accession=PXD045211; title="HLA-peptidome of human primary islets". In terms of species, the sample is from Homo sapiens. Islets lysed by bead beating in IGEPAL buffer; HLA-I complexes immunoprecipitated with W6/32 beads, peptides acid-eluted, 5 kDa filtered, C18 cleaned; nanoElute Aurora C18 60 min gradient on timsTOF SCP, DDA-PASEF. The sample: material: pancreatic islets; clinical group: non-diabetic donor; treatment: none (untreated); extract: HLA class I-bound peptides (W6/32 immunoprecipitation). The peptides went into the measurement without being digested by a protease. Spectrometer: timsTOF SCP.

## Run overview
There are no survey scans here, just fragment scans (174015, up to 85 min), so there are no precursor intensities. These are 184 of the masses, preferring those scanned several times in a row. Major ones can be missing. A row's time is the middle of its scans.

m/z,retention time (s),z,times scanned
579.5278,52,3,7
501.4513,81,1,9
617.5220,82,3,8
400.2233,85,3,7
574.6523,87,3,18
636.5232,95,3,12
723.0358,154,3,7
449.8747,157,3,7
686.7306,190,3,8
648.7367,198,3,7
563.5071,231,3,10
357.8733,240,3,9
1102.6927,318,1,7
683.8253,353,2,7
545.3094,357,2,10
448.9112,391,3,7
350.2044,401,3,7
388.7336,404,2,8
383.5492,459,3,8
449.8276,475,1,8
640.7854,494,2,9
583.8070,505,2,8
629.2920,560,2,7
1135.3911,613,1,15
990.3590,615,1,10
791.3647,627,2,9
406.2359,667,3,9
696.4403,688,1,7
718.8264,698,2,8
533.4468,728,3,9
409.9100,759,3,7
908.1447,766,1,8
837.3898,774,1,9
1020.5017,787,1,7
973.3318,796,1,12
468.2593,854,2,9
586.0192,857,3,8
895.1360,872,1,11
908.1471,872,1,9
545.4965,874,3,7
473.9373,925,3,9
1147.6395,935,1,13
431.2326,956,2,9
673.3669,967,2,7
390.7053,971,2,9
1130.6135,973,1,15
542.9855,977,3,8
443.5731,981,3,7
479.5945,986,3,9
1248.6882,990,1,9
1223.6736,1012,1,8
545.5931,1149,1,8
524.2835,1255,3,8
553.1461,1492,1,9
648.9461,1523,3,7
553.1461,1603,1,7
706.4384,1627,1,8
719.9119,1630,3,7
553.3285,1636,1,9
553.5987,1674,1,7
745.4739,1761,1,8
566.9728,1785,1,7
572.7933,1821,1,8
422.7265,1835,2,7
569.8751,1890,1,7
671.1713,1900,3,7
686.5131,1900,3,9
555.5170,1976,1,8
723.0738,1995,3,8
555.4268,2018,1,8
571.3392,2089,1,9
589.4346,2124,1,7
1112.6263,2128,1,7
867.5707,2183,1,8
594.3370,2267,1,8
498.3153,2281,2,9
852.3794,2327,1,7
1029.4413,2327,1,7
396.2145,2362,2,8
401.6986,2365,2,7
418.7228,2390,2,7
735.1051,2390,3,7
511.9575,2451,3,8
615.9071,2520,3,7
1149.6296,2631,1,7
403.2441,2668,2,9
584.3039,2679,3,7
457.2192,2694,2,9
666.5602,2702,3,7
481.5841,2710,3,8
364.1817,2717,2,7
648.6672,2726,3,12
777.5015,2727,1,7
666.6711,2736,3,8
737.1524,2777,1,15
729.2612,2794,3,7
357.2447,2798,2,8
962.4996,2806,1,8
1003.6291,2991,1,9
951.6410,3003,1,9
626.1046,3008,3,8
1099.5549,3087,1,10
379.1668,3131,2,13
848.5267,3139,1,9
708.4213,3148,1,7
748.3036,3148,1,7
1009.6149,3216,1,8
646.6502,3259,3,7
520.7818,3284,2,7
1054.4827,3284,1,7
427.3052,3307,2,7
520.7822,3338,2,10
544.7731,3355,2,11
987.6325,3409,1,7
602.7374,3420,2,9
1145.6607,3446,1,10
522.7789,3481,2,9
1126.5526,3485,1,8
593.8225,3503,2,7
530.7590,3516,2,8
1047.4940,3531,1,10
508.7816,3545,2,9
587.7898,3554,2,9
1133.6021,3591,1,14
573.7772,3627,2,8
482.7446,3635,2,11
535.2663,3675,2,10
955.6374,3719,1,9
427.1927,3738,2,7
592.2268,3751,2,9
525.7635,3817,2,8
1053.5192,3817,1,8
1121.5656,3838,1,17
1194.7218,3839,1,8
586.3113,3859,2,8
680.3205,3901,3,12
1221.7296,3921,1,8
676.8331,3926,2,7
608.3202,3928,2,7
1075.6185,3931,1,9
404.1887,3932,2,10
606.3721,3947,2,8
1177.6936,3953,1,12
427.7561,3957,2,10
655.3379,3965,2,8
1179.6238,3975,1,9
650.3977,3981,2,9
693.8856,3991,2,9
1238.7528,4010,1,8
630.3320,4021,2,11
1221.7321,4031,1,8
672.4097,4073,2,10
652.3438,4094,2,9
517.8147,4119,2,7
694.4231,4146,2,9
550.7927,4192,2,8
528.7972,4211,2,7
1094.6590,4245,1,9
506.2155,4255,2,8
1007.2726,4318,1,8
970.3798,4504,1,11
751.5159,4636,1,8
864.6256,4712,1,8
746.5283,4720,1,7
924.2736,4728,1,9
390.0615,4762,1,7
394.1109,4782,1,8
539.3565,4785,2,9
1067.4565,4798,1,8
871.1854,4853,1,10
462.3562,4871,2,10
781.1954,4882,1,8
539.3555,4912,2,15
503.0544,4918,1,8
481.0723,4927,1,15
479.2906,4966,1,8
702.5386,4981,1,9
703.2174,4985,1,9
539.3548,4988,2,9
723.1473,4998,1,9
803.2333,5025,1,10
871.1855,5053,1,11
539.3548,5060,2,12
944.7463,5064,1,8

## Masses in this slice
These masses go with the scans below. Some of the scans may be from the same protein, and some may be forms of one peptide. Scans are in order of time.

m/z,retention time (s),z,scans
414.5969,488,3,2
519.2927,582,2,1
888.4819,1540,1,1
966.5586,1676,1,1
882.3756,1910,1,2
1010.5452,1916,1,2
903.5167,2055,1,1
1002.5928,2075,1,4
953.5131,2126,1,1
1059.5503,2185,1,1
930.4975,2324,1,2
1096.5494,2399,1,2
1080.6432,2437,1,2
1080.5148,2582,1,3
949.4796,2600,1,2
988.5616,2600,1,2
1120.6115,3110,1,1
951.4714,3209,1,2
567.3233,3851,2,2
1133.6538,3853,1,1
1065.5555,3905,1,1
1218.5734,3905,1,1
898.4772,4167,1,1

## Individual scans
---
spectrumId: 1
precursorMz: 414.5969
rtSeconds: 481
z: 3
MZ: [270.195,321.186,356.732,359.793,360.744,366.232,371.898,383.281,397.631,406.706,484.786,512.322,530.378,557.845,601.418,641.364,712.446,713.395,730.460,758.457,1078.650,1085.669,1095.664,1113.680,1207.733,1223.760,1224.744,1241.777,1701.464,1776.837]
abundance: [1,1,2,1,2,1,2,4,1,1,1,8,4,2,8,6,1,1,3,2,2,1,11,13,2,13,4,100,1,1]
Ions assigned:
- 530.378: y4
- 601.418: y5
- 730.460: y6
- 1085.669: y9
- 270.195: b2
- 383.281: b3
- 512.322: b4
- 641.364: b5
- 321.186: b5++
- 1095.664: b9
- 712.446: y6-H2O
- 356.732: y6-H2O++
- 1078.650: b9-NH3
- 1241.777: p
Call: RLLEEAVRKK
Chance of being right: 99%

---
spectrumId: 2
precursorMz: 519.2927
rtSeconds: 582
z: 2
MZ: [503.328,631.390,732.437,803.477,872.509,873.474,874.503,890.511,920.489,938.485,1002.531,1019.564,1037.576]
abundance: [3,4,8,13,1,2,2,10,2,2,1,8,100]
Ions assigned:
- 503.328: y4
- 631.390: y5
- 732.437: y6
- 803.477: y7
- 890.511: y8
- 920.489: b8
- 872.509: y8-H2O
- 873.474: y8-NH3
- 1037.576: p
Call: FSATQTRKV
Chance of being right: 99%

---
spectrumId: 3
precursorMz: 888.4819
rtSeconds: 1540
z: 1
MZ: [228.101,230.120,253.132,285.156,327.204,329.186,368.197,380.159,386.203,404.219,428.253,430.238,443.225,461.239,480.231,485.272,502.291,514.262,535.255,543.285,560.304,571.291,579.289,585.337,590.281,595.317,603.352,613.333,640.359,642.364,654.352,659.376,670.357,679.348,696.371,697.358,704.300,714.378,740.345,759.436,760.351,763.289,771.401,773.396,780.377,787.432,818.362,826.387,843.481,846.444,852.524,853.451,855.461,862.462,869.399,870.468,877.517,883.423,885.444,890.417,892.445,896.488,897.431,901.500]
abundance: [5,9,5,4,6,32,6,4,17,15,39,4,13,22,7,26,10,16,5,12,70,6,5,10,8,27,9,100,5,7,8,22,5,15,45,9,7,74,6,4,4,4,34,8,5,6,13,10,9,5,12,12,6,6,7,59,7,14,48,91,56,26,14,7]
Ions assigned:
- 404.219: y4
- 461.239: y5
- 560.304: y6
- 659.376: y7
- 787.432: y8
- 230.120: b2
- 329.186: b3
- 428.253: b4
- 485.272: b5
- 613.333: b6
- 714.378: b7
- 771.401: b8
- 386.203: y4-H2O
- 443.225: y5-H2O
- 543.285: y6-NH3
- 642.364: y7-NH3
- 595.317: b6-H2O
- 696.371: b7-H2O
- 697.358: b7-NH3
- 585.337: a6
- 870.468: p-H2O
- 285.156: internal VGQ
- 327.204: internal QVV
Call: TQVVGQTGV
Chance of being right: 99%

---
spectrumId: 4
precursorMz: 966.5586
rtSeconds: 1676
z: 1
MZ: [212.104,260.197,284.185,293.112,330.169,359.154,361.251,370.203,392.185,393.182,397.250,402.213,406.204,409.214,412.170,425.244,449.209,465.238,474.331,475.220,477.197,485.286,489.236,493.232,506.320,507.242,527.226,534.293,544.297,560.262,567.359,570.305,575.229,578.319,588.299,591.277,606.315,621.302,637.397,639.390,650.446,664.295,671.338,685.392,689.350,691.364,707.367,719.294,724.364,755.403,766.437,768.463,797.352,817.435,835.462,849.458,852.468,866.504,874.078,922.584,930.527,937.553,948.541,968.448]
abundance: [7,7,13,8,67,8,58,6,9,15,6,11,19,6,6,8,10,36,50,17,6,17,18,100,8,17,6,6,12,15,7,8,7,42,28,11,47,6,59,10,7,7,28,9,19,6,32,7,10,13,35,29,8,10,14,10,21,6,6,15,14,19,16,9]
Ions assigned:
- 260.197: y2
- 361.251: y3
- 474.331: y4
- 637.397: y5
- 766.437: y6
- 330.169: b3
- 493.232: b4
- 606.315: b5
- 707.367: b6
- 835.462: b7
- 475.220: b4-H2O
- 588.299: b5-H2O
- 689.350: b6-H2O
- 465.238: a4
- 578.319: a5
- 948.541: p-H2O
- 293.112: internal EY
- 392.185: internal VEY
- 406.204: internal EYI
- 507.242: internal EYIT
Call: TVEYITKL
Chance of being right: 99%

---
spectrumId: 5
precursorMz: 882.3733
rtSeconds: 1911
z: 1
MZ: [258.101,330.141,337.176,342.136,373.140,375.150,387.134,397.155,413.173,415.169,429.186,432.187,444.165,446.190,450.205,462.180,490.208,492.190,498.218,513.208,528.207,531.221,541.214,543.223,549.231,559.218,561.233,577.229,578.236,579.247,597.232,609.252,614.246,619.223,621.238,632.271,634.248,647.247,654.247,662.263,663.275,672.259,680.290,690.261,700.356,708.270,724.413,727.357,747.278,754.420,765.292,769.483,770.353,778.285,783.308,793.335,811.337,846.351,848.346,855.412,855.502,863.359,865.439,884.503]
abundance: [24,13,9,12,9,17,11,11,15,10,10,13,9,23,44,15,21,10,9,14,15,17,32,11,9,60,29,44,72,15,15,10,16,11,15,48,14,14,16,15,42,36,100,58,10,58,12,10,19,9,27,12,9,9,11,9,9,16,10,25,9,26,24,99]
Ions assigned:
- 450.205: y5
- 579.247: y6
- 680.290: y7
- 811.337: y8
- 577.229: b6
- 708.270: b7
- 765.292: b8
- 432.187: y5-H2O
- 561.233: y6-H2O
- 793.335: y8-H2O
- 415.169: b4-H2O
- 559.218: b6-H2O
- 690.261: b7-H2O
- 747.278: b8-H2O
- 549.231: a6
- 375.150: internal TEGS
Call: AMTEGSMGV
Chance of being right: 99%

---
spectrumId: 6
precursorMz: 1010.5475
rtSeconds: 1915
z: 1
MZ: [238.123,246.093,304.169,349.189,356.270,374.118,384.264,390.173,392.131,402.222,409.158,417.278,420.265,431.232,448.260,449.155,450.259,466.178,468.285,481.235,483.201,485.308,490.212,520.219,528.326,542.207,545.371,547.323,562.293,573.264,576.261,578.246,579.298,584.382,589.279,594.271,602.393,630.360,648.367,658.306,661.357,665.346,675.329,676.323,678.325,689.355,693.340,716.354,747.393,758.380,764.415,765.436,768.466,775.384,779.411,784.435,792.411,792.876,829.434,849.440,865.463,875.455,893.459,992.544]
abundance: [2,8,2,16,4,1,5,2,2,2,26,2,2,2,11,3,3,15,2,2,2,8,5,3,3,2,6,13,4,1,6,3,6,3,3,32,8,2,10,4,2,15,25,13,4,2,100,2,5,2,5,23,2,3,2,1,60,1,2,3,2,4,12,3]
Ions assigned:
- 417.278: y4
- 545.371: y5
- 602.393: y6
- 765.436: y7
- 246.093: b2
- 409.158: b3
- 466.178: b4
- 594.271: b5
- 693.340: b6
- 792.411: b7
- 893.459: b8
- 584.382: y6-H2O
- 449.155: b4-NH3
- 576.261: b5-H2O
- 675.329: b6-H2O
- 676.323: b6-NH3
- 775.384: b7-NH3
- 875.455: b8-H2O
- 665.346: a6
- 764.415: a7
- 865.463: a8
- 992.544: p-H2O
- 349.189: internal YGK
- 384.264: internal GKVV
- 448.260: internal YGKV
Call: NMYGKVVTV
Chance of being right: 99%

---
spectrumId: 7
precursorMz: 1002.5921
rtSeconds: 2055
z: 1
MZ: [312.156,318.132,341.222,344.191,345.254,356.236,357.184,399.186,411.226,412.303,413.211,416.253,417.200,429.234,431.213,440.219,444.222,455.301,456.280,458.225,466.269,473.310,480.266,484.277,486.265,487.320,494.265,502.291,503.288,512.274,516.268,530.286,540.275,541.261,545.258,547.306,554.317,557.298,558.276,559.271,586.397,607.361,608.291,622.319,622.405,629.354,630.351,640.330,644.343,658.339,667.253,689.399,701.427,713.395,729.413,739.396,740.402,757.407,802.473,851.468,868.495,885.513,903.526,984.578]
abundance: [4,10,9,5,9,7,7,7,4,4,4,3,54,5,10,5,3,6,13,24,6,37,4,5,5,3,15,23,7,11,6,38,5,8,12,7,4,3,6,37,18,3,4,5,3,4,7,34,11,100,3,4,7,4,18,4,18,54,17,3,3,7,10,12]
Ions assigned:
- 345.254: y3
- 473.310: y4
- 586.397: y5
- 701.427: y6
- 802.473: y7
- 903.526: y8
- 417.200: b4
- 530.286: b5
- 658.339: b6
- 757.407: b7
- 885.513: b8
- 455.301: y4-H2O
- 456.280: y4-NH3
- 399.186: b4-H2O
- 512.274: b5-H2O
- 640.330: b6-H2O
- 739.396: b7-H2O
- 740.402: b7-NH3
- 868.495: b8-NH3
- 502.291: a5
- 630.351: a6
- 729.413: a7
- 984.578: p-H2O
- 318.132: internal TTD
- 341.222: internal IQV
- 356.236: internal QVK
- 357.184: internal DIQ
- 431.213: internal TTDI
- 458.225: internal TDIQ
- 503.288: a5 isotope
Call: VTTDIQVKV
Chance of being right: 99%

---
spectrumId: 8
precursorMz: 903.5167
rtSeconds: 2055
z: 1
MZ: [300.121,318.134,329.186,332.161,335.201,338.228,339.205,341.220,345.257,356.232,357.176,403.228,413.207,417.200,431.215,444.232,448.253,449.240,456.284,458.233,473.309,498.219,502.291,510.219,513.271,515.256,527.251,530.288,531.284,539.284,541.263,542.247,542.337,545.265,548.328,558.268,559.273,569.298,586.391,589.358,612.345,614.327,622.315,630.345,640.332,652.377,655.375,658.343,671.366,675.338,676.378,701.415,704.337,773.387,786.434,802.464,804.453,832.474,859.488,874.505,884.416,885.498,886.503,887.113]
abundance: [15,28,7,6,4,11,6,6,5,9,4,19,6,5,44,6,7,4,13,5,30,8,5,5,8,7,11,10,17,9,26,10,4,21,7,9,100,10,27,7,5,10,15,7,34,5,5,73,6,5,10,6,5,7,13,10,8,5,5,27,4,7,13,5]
Compared with scan 7, the neutral mass is about 99.08 Da lighter. The peaks in common include that scan's y3, y4, y5, y6 and y7. Moved by the same mass: scan 7's b5 to 431.215 (b4 here), b6 to 559.273 (b5 here), b7 to 658.343 (b6 here), b8 to 786.434 (b7 here).
Ions assigned:
- 345.257: y3
- 473.309: y4
- 586.391: y5
- 701.415: y6
- 802.464: y7
- 318.134: b3
- 431.215: b4
- 559.273: b5
- 658.343: b6
- 786.434: b7
- 456.284: y4-NH3
- 413.207: b4-H2O
- 541.263: b5-H2O
- 542.247: b5-NH3
- 640.332: b6-H2O
- 531.284: a5
- 630.345: a6
- 885.498: p-H2O
- 886.503: p-NH3
- 341.220: internal IQV
- 356.232: internal QVK
- 357.176: internal DIQ
Call: TTDIQVKV
Chance of being right: 99%

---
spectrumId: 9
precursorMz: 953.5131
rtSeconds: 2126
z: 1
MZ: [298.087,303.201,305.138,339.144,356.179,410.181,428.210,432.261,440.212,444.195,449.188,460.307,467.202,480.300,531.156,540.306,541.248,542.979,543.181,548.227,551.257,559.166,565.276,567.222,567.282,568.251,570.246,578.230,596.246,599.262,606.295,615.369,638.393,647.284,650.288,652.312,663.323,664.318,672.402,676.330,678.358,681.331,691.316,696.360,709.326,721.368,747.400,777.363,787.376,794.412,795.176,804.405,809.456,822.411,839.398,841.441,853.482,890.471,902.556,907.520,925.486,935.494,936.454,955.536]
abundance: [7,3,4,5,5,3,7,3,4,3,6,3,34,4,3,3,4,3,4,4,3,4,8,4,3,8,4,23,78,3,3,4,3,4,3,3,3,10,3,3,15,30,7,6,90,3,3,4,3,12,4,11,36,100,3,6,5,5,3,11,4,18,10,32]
Ions assigned:
- 615.369: y5
- 672.402: y6
- 809.456: y7
- 339.144: b4
- 467.202: b5
- 596.246: b6
- 709.326: b7
- 822.411: b8
- 449.188: b5-H2O
- 578.230: b6-H2O
- 691.316: b7-H2O
- 804.405: b8-H2O
- 568.251: a6
- 681.331: a7
- 794.412: a8
- 935.494: p-H2O
- 410.181: internal SHGQ
- 428.210: internal GQEL
Call: GSHGQELLI
Chance of being right: 99%

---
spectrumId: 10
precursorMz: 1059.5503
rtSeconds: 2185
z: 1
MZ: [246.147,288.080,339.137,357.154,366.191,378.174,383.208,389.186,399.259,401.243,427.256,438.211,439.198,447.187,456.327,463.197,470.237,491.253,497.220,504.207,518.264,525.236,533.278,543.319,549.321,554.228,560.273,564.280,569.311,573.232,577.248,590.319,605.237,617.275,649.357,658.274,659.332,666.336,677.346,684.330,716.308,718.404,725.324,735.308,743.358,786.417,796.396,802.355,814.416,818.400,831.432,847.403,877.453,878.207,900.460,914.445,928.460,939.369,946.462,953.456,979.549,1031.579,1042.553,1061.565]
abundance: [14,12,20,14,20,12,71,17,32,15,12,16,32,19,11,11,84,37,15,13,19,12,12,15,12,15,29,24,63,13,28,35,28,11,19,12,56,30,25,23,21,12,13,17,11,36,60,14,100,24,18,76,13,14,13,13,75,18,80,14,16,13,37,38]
Ions assigned:
- 246.147: y2
- 383.208: y3
- 470.237: y4
- 569.311: y5
- 684.330: y6
- 847.403: y7
- 491.253: b4
- 590.319: b5
- 677.346: b6
- 814.416: b7
- 928.460: b8
- 666.336: y6-H2O
- 796.396: b7-H2O
- 649.357: a6
- 786.417: a7
- 900.460: a8
- 378.174: internal YDV
- 438.211: internal VSHN
- 439.198: internal DVSH
Call: VIYDVSHNI
Chance of being right: 99%

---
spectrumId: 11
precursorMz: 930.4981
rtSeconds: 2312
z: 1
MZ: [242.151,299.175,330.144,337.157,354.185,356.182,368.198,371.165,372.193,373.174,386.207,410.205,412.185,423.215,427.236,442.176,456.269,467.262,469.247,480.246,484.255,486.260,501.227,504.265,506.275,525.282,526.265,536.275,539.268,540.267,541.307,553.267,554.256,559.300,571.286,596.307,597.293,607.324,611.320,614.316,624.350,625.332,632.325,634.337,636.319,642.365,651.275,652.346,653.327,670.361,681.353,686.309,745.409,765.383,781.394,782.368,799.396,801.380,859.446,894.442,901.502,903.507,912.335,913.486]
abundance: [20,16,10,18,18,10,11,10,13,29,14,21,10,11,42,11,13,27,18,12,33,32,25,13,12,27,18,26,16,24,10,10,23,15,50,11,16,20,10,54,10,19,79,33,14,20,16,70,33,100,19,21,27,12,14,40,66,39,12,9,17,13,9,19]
Ions assigned:
- 504.265: y5
- 632.325: y6
- 745.409: y7
- 299.175: b3
- 427.236: b4
- 484.255: b5
- 571.286: b6
- 670.361: b7
- 799.396: b8
- 486.260: y5-H2O
- 614.316: y6-H2O
- 410.205: b4-NH3
- 553.267: b6-H2O
- 554.256: b6-NH3
- 652.346: b7-H2O
- 653.327: b7-NH3
- 781.394: b8-H2O
- 782.368: b8-NH3
- 642.365: a7
- 913.486: p-NH3
- 242.151: internal QI
- 372.193: internal QGSV
- 373.174: internal GSVE
- 386.207: internal IQGS
Call: GQIQGSVEL
Chance of being right: 99%

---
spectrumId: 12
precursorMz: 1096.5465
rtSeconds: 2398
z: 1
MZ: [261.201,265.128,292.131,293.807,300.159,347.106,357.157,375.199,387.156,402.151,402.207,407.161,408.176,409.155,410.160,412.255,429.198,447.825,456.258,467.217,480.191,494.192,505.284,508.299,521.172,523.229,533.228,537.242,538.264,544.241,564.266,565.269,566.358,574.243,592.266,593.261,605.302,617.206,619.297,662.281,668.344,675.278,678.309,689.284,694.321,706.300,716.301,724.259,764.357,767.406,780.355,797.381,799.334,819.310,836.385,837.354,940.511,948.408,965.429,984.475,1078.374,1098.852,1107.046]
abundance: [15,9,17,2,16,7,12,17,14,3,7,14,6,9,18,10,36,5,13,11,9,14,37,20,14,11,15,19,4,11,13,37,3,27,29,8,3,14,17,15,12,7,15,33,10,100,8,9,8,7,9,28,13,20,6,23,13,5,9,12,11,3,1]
Ions assigned:
- 505.284: y4
- 668.344: y5
- 797.381: y6
- 300.159: b3
- 429.198: b4
- 592.266: b5
- 706.300: b6
- 837.354: b7
- 965.429: b8
- 780.355: y6-NH3
- 574.243: b5-H2O
- 689.284: b6-NH3
- 819.310: b7-H2O
- 948.408: b8-NH3
- 564.266: a5
- 678.309: a6
- 407.161: internal EYN
- 409.155: internal YNM
- 537.242: internal YNMK
- 593.261: b5 isotope
Call: ALDEYNMKI
Chance of being right: 99%

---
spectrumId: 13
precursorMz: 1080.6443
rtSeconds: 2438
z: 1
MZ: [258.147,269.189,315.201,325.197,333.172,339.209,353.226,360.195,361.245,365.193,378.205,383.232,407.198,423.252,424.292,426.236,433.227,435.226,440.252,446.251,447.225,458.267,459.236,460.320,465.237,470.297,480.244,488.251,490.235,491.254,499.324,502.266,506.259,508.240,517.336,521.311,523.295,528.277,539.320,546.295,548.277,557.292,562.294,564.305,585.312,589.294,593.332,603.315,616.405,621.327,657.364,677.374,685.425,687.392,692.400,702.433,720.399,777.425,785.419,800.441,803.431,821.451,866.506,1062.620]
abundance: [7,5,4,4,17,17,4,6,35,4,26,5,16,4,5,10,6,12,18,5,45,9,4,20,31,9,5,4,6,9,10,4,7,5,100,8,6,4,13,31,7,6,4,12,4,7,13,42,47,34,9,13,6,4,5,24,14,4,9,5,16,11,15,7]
Ions assigned:
- 517.336: y4
- 616.405: y5
- 465.237: b4
- 564.305: b5
- 692.400: b6
- 821.451: b7
- 499.324: y4-H2O
- 447.225: b4-H2O
- 546.295: b5-H2O
- 803.431: b7-H2O
- 1062.620: p-H2O
- 458.267: internal TVKE
- 470.297: internal VKEL
Call: YSITVKELK
Chance of being right: 99%

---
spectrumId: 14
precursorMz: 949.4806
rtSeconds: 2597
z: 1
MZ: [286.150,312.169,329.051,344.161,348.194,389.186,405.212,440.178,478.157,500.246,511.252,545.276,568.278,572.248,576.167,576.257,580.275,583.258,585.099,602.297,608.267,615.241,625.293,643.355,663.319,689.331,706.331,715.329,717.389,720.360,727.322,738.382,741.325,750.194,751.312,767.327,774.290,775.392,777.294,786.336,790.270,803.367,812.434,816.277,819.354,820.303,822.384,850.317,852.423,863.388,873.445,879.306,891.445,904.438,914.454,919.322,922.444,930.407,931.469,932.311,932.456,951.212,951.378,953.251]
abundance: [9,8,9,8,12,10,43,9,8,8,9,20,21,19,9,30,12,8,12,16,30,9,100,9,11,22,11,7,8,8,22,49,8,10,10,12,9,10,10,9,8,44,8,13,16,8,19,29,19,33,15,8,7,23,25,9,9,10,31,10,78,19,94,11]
Ions assigned:
- 348.194: y3
- 405.212: y4
- 568.278: y5
- 625.293: y6
- 738.382: y7
- 852.423: y8
- 545.276: b5
- 602.297: b6
- 689.331: b7
- 803.367: b8
- 608.267: y6-NH3
- 786.336: b8-NH3
- 931.469: p-H2O
- 932.456: p-NH3
Call: PNIGYGSNK
Chance of being right: 99%

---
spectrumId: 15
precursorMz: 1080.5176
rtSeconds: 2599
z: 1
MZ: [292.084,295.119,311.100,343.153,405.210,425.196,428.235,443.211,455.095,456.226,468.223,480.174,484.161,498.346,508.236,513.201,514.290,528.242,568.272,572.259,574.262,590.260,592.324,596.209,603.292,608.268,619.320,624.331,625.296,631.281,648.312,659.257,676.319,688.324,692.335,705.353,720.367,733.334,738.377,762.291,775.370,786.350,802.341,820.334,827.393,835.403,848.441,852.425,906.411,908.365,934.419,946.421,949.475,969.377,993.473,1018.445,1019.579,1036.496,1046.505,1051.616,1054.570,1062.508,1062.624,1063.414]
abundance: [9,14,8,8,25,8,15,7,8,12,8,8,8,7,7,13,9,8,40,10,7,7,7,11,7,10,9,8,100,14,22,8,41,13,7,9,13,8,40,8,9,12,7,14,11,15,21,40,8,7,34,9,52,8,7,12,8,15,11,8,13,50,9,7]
Against scan 14, this peptide measures about 131.04 Da heavier. Shared peaks include that scan's y4, y5, y6, y7 and y8. Shifted by that mass: that scan's b5 to 676.319 (b6 here), b6 to 733.334 (b7 here), b8 to 934.419 (b9 here).
Ions assigned:
- 405.210: y4
- 568.272: y5
- 625.296: y6
- 738.377: y7
- 852.425: y8
- 949.475: y9
- 456.226: b4
- 676.319: b6
- 733.334: b7
- 934.419: b9
- 608.268: y6-NH3
- 720.367: y7-H2O
- 835.403: y8-NH3
- 802.341: b8-H2O
- 428.235: a4
- 648.312: a6
- 906.411: a9
- 1062.508: p-H2O
Call: MPNIGYGSNK
Chance of being right: 99%

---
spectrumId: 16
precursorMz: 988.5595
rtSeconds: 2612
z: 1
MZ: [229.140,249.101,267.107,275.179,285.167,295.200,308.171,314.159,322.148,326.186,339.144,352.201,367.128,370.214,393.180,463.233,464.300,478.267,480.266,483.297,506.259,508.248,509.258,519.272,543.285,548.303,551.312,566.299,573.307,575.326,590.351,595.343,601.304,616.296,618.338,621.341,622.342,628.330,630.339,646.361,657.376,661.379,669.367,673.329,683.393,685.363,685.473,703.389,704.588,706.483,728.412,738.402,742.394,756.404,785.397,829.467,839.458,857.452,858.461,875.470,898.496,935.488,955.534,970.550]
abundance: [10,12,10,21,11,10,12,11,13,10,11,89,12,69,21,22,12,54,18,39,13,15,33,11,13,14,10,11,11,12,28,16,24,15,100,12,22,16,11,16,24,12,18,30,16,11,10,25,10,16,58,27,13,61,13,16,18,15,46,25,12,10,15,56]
Ions assigned:
- 370.214: y3
- 483.297: y4
- 646.361: y5
- 703.389: y6
- 506.259: b5
- 756.404: b7
- 857.452: b8
- 352.201: y3-H2O
- 628.330: y5-H2O
- 685.363: y6-H2O
- 738.402: b7-H2O
- 839.458: b8-H2O
- 478.267: a5
- 728.412: a7
- 829.467: a8
- 970.550: p-H2O
- 322.148: internal TGY
Call: ALTGYLHTI
Chance of being right: 99%

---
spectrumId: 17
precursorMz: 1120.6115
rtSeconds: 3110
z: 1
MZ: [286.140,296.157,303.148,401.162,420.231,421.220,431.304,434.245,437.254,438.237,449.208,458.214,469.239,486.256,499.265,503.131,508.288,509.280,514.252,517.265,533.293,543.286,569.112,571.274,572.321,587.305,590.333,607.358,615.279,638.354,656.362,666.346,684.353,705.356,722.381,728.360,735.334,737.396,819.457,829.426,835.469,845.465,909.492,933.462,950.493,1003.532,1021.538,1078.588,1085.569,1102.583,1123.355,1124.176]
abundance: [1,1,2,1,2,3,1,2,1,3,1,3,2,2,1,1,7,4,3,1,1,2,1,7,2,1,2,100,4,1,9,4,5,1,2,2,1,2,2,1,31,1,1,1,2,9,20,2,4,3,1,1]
Ions assigned:
- 437.254: y3
- 607.358: y5
- 722.381: y6
- 835.469: y7
- 950.493: y8
- 286.140: b3
- 514.252: b5
- 571.274: b6
- 684.353: b7
- 1003.532: b9
- 590.333: y5-NH3
- 705.356: y6-NH3
- 933.462: y8-NH3
- 666.346: b7-H2O
- 486.256: a5
- 543.286: a6
- 656.362: a7
- 1102.583: p-H2O
- 401.162: internal DIDG
- 449.208: internal DGIY
Call: GLDIDGIYRV
Chance of being right: 99%

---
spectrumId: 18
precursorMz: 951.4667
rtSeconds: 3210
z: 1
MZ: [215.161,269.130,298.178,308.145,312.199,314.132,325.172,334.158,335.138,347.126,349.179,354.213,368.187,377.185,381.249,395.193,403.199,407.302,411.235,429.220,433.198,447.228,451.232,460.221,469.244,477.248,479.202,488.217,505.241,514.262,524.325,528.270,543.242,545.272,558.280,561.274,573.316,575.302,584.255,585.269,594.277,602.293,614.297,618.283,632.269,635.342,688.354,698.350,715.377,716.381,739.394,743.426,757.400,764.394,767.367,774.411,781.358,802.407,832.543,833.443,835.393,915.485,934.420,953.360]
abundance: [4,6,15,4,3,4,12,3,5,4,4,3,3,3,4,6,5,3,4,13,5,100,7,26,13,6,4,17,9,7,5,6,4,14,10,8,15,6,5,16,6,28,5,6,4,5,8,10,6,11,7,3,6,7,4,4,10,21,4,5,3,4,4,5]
Ions assigned:
- 447.228: y4
- 561.274: y5
- 618.283: y6
- 781.358: y7
- 505.241: b5
- 602.293: b6
- 715.377: b7
- 802.407: b8
- 429.220: y4-H2O
- 488.217: b5-NH3
- 585.269: b6-NH3
- 698.350: b7-NH3
- 477.248: a5
- 774.411: a8
- 934.420: p-NH3
- 298.178: internal PLS
- 335.138: internal YGN
Call: GLYGNPLSM
Chance of being right: 99%

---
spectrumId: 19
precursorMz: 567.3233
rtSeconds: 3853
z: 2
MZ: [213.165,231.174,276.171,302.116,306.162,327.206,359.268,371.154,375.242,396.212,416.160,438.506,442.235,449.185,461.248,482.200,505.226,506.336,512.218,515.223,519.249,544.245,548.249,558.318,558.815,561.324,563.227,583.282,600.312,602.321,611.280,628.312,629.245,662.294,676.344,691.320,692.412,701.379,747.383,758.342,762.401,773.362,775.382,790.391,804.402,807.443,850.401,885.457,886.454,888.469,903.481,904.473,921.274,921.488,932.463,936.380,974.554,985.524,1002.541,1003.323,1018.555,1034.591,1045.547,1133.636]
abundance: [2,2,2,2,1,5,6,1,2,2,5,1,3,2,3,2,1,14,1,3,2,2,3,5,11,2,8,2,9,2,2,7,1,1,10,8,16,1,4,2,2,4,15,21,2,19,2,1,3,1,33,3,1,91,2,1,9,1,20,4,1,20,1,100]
Ions assigned:
- 231.174: y2
- 359.268: y3
- 506.336: y4
- 692.412: y5
- 807.443: y6
- 921.488: y7
- 461.248: y7++
- 1034.591: y8
- 213.165: b2
- 327.206: b3
- 442.235: b4
- 628.312: b5
- 775.382: b6
- 903.481: b7
- 1002.541: b8
- 904.473: y7-NH3
- 611.280: b5-NH3
- 758.342: b6-NH3
- 885.457: b7-H2O
- 886.454: b7-NH3
- 985.524: b8-NH3
- 600.312: a5
- 747.383: a6
- 974.554: a8
- 558.318: p-H2O++
- 558.815: p-NH3++
- 1133.636: p
- 276.171: internal FK
- 302.116: internal DW
- 375.242: internal FKV
- 416.160: internal NDW
- 449.185: internal DWF
- 561.324: internal WFKV
- 563.227: internal NDWF
Call: VINDWFKVL
Chance of being right: 99%

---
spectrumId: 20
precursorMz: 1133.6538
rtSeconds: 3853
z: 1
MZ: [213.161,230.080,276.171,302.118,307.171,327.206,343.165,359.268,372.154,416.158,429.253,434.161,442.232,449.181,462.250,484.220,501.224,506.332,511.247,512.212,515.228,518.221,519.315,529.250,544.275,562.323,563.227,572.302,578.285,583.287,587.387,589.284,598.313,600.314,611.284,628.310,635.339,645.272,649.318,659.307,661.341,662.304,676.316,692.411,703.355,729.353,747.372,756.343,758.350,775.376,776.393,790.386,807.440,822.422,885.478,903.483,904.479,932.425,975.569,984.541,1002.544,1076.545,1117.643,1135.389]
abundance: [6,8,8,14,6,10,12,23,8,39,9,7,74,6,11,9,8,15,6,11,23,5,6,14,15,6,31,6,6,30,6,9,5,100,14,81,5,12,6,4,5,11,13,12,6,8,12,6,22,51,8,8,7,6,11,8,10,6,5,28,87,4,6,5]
The same neutral mass as scan 19, at another charge and at about the same time. Shared peaks include scan 19's b5, b6, b7, b8, y3, y4, y5 and y6.
Ions assigned:
- 359.268: y3
- 506.332: y4
- 692.411: y5
- 807.440: y6
- 213.161: b2
- 327.206: b3
- 442.232: b4
- 628.310: b5
- 775.376: b6
- 903.483: b7
- 1002.544: b8
- 904.479: y7-NH3
- 611.284: b5-NH3
- 758.350: b6-NH3
- 885.478: b7-H2O
- 984.541: b8-H2O
- 600.314: a5
- 230.080: internal ND
- 276.171: internal FK
- 302.118: internal DW
- 343.165: internal IND
- 416.158: internal NDW
- 449.181: internal DWF
- 462.250: internal WFK
- 529.250: internal INDW
- 563.227: internal NDWF
Call: VINDWFKVL
Chance of being right: 99%

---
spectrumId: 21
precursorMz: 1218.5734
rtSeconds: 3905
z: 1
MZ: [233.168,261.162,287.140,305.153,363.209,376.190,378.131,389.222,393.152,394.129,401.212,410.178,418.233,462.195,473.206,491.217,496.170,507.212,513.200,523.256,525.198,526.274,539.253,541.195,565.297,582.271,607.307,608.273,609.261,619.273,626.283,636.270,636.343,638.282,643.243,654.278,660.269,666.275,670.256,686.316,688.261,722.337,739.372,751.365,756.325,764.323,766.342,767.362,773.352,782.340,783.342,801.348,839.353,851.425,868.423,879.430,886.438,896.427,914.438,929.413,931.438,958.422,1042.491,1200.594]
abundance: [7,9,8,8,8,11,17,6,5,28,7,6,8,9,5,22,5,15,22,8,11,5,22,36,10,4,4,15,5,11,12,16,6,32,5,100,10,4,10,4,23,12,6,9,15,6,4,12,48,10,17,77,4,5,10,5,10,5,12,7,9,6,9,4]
Ions assigned:
- 305.153: y3
- 418.233: y4
- 565.297: y5
- 958.422: y8
- 261.162: b2
- 539.253: b4
- 654.278: b5
- 801.348: b6
- 914.438: b7
- 1042.491: b8
- 287.140: y3-H2O
- 636.270: b5-H2O
- 783.342: b6-H2O
- 896.427: b7-H2O
- 233.168: a2
- 626.283: a5
- 773.352: a6
- 886.438: a7
- 376.190: internal DFL
- 378.131: internal DDF
- 389.222: internal FLQ
- 394.129: internal YDD
- 491.217: internal DDFL
- 507.212: internal IYDD
- 541.195: internal YDDF
Call: FIYDDFLQGT
Chance of being right: 99%

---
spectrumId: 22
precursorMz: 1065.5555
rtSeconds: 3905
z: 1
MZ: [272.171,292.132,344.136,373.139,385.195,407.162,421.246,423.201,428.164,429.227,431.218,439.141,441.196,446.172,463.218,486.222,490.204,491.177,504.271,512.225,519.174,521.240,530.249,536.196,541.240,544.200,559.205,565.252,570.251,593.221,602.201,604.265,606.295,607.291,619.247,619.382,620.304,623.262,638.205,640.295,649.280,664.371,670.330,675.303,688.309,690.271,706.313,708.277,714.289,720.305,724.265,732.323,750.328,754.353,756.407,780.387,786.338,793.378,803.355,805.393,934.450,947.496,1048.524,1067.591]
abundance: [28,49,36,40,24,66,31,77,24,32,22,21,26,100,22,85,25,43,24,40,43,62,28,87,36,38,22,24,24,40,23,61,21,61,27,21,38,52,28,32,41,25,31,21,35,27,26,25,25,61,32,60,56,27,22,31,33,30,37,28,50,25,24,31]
Ions assigned:
- 292.132: b2
- 536.196: b4
- 649.280: b5
- 750.328: b6
- 934.450: b8
- 756.407: y7-H2O
- 519.174: b4-NH3
- 732.323: b6-H2O
- 803.355: b7-H2O
- 1048.524: p-NH3
- 373.139: internal QDE
- 486.222: internal QDEL
Call: YQDELTALL
Chance of being right: 99%

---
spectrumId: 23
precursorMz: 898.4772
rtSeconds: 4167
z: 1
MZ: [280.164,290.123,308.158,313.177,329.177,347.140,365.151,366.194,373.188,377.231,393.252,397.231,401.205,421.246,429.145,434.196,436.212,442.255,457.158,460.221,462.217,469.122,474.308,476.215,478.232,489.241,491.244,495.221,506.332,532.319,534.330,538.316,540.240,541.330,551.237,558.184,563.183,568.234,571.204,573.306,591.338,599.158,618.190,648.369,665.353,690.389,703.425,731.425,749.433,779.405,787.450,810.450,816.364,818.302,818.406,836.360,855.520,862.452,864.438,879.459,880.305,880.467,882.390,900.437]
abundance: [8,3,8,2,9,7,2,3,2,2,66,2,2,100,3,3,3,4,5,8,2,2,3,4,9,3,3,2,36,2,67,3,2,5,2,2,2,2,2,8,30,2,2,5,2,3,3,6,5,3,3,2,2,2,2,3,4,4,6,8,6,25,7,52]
Ions assigned:
- 365.151: y4
- 478.232: y5
- 690.389: y7
- 787.450: y8
- 308.158: b3
- 421.246: b4
- 534.330: b5
- 591.338: b6
- 648.369: b7
- 749.433: b8
- 290.123: y3-H2O
- 347.140: y4-H2O
- 460.221: y5-H2O
- 573.306: y6-H2O
- 731.425: b8-H2O
- 280.164: a3
- 393.252: a4
- 506.332: a5
- 880.467: p-H2O
- 329.177: internal IGGT
Call: (pyro)-QPVLIGGTM
Chance of being right: 99%

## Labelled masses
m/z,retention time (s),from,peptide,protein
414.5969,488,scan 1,RLLEEAVRKK,LSR
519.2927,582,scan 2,FSATQTRKV,DDX18
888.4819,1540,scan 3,TQVVGQTGV,SUPT5H
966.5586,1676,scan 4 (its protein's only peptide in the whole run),TVEYITKL,MLXIP (rests on one peptide)
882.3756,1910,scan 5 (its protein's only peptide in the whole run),AMTEGSMGV,TACC1 (rests on one peptide)
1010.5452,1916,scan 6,NMYGKVVTV,SUPT5H
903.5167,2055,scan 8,TTDIQVKV,SUPT5H
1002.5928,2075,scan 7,VTTDIQVKV,SUPT5H
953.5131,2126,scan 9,GSHGQELLI,NBEA (or a close relative)
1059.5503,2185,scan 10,VIYDVSHNI,RTCB
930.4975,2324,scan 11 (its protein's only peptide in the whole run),GQIQGSVEL,GSDMD (rests on one peptide)
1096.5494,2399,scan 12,ALDEYNMKI,DDX60
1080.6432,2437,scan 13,YSITVKELK,NBEA
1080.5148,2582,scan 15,MPNIGYGSNK,RPL32
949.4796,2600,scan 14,PNIGYGSNK,RPL32
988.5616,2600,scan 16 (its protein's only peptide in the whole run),ALTGYLHTI,FASTKD2 (rests on one peptide)
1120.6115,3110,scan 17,GLDIDGIYRV,ARHGAP12
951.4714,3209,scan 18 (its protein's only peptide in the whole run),GLYGNPLSM,LRRC14 (rests on one peptide)
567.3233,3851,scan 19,VINDWFKVL,ARHGAP12
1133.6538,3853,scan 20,VINDWFKVL,ARHGAP12
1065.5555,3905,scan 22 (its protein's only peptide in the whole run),YQDELTALL,AJUBA (rests on one peptide)
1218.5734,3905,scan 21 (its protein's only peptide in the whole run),FIYDDFLQGT,GCA (rests on one peptide)
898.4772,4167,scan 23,(pyro)-QPVLIGGTM,RTCB

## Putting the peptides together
- Scans 3, 6, 7 and 8: 4 peptides of Transcription elongation factor SPT5 (SUPT5H, O00267). These scans cover residues 562-570, 980-988 and 995-1003 of its 1087 residues.
- Scans 9 and 13: 2 peptides of Neurobeachin (NBEA, Q8NFP9). These scans cover residues 188-196 and 1916-1924 of its 2946 residues. 1 of the peptides could also come from a close relative.
- Scans 10 and 23: 2 peptides of RNA-splicing ligase RtcB homolog (RTCB, Q9Y3I0). These scans cover residues 347-355 and 397-405 of its 505 residues.
- Scans 14 and 15: 2 peptides of Large ribosomal subunit protein eL32 (RPL32, P62910). These scans cover residues 55-64 of its 135 residues.
- Scans 17, 19 and 20: 2 peptides of Rho GTPase-activating protein 12 (ARHGAP12, Q8IWW6). These scans cover residues 562-570 and 684-693 of its 846 residues.